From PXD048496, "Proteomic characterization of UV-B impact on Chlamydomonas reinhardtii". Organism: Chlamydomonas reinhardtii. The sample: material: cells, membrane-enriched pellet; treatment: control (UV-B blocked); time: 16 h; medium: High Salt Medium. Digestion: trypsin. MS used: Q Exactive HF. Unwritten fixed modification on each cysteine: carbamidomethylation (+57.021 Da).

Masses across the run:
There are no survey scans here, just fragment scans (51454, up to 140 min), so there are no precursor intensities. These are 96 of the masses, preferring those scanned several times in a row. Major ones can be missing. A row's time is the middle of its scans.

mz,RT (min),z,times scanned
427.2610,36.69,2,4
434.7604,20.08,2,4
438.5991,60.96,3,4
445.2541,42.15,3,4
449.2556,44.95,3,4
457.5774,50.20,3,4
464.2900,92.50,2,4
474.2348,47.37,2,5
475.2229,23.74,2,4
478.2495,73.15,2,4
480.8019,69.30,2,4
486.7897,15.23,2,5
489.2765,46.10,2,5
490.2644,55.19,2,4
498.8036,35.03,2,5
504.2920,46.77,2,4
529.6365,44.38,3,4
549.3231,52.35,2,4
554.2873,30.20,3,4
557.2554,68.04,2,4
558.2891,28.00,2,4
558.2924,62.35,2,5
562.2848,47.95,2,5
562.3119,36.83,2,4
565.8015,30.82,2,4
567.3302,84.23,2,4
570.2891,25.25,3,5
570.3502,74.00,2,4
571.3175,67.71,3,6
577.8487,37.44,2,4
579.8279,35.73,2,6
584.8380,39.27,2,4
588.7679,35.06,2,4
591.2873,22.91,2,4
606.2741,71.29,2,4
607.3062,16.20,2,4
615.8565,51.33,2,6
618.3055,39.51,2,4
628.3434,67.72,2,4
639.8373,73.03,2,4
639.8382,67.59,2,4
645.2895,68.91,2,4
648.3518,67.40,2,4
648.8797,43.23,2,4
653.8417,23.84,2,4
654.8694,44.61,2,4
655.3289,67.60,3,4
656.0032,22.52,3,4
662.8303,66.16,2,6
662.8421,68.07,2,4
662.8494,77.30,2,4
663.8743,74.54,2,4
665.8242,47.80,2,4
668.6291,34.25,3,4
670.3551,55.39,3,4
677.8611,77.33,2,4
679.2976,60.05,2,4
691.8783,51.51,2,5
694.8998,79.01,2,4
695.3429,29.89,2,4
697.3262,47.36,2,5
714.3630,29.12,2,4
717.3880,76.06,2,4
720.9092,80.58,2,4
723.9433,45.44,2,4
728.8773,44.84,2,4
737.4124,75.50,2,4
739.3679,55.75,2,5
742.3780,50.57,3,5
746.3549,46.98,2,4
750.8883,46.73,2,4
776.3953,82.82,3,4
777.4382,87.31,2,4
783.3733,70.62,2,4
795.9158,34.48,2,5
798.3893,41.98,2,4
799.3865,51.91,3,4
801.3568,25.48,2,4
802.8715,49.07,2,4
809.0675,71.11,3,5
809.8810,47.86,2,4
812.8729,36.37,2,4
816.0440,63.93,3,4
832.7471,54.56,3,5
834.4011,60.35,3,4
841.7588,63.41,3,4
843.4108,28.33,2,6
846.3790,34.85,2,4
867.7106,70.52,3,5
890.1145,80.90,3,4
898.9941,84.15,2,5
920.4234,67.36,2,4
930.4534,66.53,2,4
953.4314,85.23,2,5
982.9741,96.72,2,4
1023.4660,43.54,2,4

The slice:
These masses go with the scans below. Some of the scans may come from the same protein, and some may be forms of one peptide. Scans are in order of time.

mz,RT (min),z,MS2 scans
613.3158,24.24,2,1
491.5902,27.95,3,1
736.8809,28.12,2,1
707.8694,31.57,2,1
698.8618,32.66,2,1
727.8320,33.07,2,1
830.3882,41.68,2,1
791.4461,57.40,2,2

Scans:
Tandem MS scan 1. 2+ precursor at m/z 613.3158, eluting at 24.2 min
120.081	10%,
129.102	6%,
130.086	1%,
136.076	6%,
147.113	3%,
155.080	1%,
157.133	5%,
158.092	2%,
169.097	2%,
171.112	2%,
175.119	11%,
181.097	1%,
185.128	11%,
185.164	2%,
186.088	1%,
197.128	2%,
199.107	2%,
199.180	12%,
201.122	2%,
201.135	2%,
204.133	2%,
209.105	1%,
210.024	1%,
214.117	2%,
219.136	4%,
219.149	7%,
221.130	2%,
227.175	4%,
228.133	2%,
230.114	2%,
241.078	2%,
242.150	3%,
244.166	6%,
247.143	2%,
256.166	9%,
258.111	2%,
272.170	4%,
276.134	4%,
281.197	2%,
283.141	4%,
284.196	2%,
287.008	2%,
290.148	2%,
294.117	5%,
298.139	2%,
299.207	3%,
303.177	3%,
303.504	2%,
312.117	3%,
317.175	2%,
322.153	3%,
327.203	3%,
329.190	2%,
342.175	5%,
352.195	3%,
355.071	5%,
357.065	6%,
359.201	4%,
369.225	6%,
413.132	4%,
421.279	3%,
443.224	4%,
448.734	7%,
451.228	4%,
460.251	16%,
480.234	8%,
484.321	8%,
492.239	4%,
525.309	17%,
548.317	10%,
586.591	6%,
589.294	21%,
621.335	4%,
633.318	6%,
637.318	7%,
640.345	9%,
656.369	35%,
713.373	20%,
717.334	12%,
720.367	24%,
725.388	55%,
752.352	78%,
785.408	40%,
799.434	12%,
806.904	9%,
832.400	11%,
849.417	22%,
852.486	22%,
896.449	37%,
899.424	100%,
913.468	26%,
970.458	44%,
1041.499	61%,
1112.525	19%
Peak annotations: {"175.12": "y1", "359.20": "y3", "460.25": "y4", "589.29": "y5", "752.35": "y6", "899.42": "y7", "970.46": "y8", "1041.50": "y9", "1112.53": "y10", "185.13": "b2", "256.17": "b3", "327.20": "b4", "158.09": "y1-NH3", "342.18": "y3-NH3", "443.22": "y4-NH3", "849.42": "b8-H2O", "157.13": "a2", "299.21": "a4", "171.11": "TP-CO internal", "181.10": "TP-H2O internal", "199.11": "TP internal", "214.12": "AAA internal", "290.15": "AAF internal", "120.08": "immonium F", "136.08": "immonium Y"}
Best candidate: LAAAFYETPSR (confidence 99%)
From: Mur ligase central domain-containing protein (CHLRE_12g519900v5, A0A2K3D404)

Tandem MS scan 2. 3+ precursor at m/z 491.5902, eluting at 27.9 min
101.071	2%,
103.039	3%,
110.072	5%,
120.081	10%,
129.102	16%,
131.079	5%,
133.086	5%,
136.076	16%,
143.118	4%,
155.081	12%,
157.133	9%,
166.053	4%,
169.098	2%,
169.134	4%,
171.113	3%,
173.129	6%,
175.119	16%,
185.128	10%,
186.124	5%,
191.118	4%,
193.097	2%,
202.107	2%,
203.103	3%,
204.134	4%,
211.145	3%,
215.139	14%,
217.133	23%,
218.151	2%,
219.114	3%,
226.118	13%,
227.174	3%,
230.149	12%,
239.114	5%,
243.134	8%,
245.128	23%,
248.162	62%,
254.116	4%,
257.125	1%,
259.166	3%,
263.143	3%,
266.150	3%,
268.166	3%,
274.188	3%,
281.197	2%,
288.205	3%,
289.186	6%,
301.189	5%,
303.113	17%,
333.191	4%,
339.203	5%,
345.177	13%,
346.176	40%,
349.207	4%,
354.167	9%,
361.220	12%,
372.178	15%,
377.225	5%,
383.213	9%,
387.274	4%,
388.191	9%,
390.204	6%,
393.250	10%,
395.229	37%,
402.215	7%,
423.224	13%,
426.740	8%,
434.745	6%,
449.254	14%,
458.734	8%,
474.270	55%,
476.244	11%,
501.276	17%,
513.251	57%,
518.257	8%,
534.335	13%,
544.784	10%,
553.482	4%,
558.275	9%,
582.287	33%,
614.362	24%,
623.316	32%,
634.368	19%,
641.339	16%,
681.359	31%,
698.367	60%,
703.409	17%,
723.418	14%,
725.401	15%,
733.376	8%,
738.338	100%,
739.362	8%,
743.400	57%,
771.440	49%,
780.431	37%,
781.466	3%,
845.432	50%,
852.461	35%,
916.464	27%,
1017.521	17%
Peak annotations: {"166.05": "y1", "303.11": "y2", "513.25": "y4", "257.13": "y4(2+)", "641.34": "y5", "698.37": "y6", "845.43": "y7", "423.22": "y7(2+)", "916.46": "y8", "458.73": "y8(2+)", "1017.52": "y9", "544.78": "y10(2+)", "239.11": "y2-CH4SO", "449.25": "y4-CH4SO", "634.37": "y6-CH4SO", "426.74": "y8-CH4SO(2+)", "254.12": "b3-H2O", "333.19": "FGK internal", "110.07": "immonium H", "120.08": "immonium F"}
Best candidate: EAALATAFGKPIHM[+15.9949] (confidence 99%)
From: Dihydrolipoyl dehydrogenase (CHLRE_18g749847v5, A8J1T4)

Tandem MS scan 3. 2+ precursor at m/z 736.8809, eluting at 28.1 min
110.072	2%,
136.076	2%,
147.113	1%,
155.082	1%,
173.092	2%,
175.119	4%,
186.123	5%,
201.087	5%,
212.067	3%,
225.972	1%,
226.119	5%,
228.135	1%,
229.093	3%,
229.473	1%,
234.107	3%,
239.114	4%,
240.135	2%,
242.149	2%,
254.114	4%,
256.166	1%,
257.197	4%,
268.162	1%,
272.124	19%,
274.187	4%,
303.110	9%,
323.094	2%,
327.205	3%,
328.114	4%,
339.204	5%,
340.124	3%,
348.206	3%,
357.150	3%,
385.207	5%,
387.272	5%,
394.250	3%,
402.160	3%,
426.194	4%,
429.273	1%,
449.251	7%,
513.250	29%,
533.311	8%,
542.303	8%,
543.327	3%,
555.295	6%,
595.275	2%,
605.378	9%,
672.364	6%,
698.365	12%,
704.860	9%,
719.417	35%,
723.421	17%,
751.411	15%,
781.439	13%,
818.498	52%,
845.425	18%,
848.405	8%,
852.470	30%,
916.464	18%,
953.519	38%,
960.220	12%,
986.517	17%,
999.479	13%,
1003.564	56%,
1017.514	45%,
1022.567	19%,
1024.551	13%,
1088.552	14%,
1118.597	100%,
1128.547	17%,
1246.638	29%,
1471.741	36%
Same neutral mass as scan 2, in a different charge state and at about the same time. Shared peaks include that scan's y2, y4, y6, y7, y8 and y9.
Peak annotations: {"303.11": "y2", "513.25": "y4", "698.37": "y6", "845.43": "y7", "916.46": "y8", "1017.51": "y9", "1088.55": "y10", "672.36": "y13(2+)", "201.09": "b2", "272.12": "b3", "385.21": "b4", "239.11": "y2-CH4SO", "449.25": "y4-CH4SO", "852.47": "y8-CH4SO", "953.52": "y9-CH4SO", "1024.55": "y10-CH4SO", "254.11": "b3-H2O", "173.09": "a2", "256.17": "AAL internal", "327.21": "AALA internal", "110.07": "immonium H"}
Best candidate: EAALATAFGKPIHM[+15.9949] (confidence 90%); or EAALATAFGKPIH[+15.9949]M (confidence 10%)
From: Dihydrolipoyl dehydrogenase (CHLRE_18g749847v5, A8J1T4)

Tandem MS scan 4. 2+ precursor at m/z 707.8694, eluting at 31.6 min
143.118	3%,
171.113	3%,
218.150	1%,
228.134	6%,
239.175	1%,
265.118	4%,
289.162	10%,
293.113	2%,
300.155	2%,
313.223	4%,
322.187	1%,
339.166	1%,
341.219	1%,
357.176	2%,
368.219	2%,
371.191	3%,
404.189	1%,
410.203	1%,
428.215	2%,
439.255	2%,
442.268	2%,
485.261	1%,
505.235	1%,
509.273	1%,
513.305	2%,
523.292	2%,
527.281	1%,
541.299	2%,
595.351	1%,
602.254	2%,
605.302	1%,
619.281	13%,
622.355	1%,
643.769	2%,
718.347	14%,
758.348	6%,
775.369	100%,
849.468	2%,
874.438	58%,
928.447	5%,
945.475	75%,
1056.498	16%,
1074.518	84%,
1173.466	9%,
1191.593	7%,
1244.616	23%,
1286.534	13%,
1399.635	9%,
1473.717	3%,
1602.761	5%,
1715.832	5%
Peak annotations: {"289.16": "y2", "404.19": "y3", "505.24": "y4", "619.28": "y5", "718.35": "y6", "775.37": "y7", "874.44": "y8", "945.48": "y9", "1074.52": "y10", "1244.62": "y12", "171.11": "b2", "228.13": "b3", "341.22": "b4", "541.30": "b6", "602.25": "y5-NH3", "758.35": "y7-NH3", "928.45": "y9-NH3", "1056.50": "y10-H2O", "523.29": "b6-H2O", "622.36": "b7-H2O", "143.12": "a2", "313.22": "a4", "513.31": "a6", "300.16": "GLE internal", "357.18": "EAVG internal", "371.19": "GLEA internal"}
Best candidate: GLGLEAVGVNTDNR (confidence 99%)
From: Dihydrolipoyl dehydrogenase (CHLRE_18g749847v5, A8J1T4)

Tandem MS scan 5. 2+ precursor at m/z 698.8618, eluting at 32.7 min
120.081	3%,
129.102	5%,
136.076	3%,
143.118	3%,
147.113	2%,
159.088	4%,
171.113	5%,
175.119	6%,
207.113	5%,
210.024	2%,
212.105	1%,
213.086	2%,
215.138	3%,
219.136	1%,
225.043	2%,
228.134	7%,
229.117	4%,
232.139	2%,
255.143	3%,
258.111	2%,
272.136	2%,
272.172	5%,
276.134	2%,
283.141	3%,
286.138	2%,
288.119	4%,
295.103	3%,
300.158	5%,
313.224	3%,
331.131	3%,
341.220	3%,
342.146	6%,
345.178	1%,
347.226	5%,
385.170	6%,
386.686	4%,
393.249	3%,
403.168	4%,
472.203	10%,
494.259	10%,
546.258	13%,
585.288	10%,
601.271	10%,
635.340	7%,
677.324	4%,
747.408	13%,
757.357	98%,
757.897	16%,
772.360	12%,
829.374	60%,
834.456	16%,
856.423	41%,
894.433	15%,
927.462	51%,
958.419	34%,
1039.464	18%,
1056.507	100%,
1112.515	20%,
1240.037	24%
Against scan 4, this peptide measures about 18.02 Da lighter. Shared peaks include that scan's b2, b3 and b4. Shifted by that mass: that scan's y5 to 601.27, y7 to 757.36, y8 to 856.42, y9 to 927.46, y10 to 1056.51.
Peak annotations: {"175.12": "y1", "601.27": "y5", "757.36": "y7", "856.42": "y8", "927.46": "y9", "1056.51": "y10", "171.11": "b2", "228.13": "b3", "341.22": "b4", "272.14": "y2-NH3", "143.12": "a2", "313.22": "a4"}
Best candidate: GLGLEAVGVNTD[-18.0106]NR (confidence 75%); or GLGLEAVGVNT[-18.0106]DNR (confidence 15%)
From: Dihydrolipoyl dehydrogenase (CHLRE_18g749847v5, A8J1T4)

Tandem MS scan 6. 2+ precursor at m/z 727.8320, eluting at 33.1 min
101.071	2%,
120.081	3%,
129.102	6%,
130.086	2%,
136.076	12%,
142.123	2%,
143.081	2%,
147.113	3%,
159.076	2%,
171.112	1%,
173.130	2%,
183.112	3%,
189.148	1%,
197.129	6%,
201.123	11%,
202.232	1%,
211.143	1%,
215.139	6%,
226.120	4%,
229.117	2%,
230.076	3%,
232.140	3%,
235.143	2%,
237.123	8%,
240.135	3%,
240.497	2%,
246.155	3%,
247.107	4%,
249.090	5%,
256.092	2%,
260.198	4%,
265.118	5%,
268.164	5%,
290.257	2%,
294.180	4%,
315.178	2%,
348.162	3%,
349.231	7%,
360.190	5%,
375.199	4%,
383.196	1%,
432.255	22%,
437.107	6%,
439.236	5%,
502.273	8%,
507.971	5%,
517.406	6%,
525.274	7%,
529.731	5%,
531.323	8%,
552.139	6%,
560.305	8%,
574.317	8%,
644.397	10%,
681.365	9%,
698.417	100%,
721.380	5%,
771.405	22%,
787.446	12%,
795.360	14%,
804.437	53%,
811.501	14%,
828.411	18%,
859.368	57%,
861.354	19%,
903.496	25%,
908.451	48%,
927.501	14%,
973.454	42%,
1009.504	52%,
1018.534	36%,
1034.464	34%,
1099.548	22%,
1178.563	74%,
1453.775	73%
Peak annotations: {"232.14": "y2", "432.26": "y4", "531.32": "y5", "644.40": "y6", "804.44": "y7", "903.50": "y8", "1018.53": "y9", "1178.56": "y10", "437.11": "b3", "552.14": "b4", "249.09": "a2"}
Best candidate: M[+15.9949]ECDVCLVSIGR (confidence 90%)
From: Dihydrolipoyl dehydrogenase (CHLRE_18g749847v5, A8J1T4)

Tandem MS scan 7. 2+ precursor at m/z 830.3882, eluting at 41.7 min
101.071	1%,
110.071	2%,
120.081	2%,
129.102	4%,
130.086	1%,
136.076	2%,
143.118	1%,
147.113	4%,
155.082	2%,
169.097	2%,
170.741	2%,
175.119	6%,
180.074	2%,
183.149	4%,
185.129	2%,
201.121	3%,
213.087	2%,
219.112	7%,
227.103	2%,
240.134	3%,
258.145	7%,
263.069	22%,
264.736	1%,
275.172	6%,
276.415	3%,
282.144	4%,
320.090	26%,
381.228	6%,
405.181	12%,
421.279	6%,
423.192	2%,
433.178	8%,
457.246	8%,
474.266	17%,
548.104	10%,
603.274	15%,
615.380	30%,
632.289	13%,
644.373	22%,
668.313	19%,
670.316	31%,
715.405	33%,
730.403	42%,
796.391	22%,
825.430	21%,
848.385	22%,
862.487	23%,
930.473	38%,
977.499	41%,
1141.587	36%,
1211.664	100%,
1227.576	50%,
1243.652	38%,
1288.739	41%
Peak annotations: {"147.11": "y1", "275.17": "y2", "474.27": "y4", "644.37": "y6", "715.41": "y7", "862.49": "y8", "977.50": "y9", "263.07": "b2", "320.09": "b3", "433.18": "b4", "129.10": "y1-H2O", "130.09": "y1-NH3", "258.15": "y2-NH3", "457.25": "y4-NH3", "405.18": "a4", "101.07": "immonium Q", "120.08": "immonium F", "136.08": "immonium Y"}
Best candidate: M[+15.9949]DGLSYDFAAVQAQK (confidence 99%)
From: Dihydrolipoyl dehydrogenase (CHLRE_18g749847v5, A8J1T4)

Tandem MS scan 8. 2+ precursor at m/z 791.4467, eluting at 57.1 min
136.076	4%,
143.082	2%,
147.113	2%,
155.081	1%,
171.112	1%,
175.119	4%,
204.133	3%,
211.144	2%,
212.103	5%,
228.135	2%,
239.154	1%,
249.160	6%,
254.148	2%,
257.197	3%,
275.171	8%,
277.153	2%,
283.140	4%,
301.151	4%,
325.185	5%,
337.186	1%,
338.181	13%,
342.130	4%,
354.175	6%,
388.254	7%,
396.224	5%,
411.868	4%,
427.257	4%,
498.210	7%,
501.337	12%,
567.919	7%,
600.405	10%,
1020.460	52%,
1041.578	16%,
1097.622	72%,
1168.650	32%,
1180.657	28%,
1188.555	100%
Peak annotations: {"147.11": "y1", "204.13": "y2", "275.17": "y3", "388.25": "y4", "501.34": "y5", "600.41": "y6", "1097.62": "y11", "1168.65": "y12", "143.08": "b2", "396.22": "b5-H2O", "342.13": "PED internal", "427.26": "DVVL internal"}
Best candidate: AAIGTAGPEDVVLLAGK (confidence 99%)
From: Mur ligase central domain-containing protein (CHLRE_12g519900v5, A0A2K3D404)

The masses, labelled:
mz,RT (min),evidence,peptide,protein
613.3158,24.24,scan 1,LAAAFYETPSR,Mur ligase central domain-containing protein (A0A2K3D404)
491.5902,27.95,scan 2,EAALATAFGKPIHM[+15.9949],Dihydrolipoyl dehydrogenase (A8J1T4)
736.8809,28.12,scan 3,EAALATAFGKPIHM[+15.9949] (site uncertain),Dihydrolipoyl dehydrogenase (A8J1T4)
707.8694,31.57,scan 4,GLGLEAVGVNTDNR,Dihydrolipoyl dehydrogenase (A8J1T4)
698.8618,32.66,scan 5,GLGLEAVGVNTD[-18.0106]NR (site uncertain),Dihydrolipoyl dehydrogenase (A8J1T4)
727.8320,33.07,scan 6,M[+15.9949]ECDVCLVSIGR,Dihydrolipoyl dehydrogenase (A8J1T4)
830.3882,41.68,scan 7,M[+15.9949]DGLSYDFAAVQAQK,Dihydrolipoyl dehydrogenase (A8J1T4)
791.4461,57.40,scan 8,AAIGTAGPEDVVLLAGK,Mur ligase central domain-containing protein (A0A2K3D404)

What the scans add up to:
- Scans 1 and 8: 2 peptides of Mur ligase central domain-containing protein (CHLRE_12g519900v5, A0A2K3D404). These scans cover residues 279-289 and 707-723 of its 803 residues.
- Scans 2, 3, 4, 5, 6 and 7: 4 peptides of Dihydrolipoyl dehydrogenase (CHLRE_18g749847v5, A8J1T4). These scans cover residues 108-122, 297-308, 314-327 and 489-502 of its 502 residues.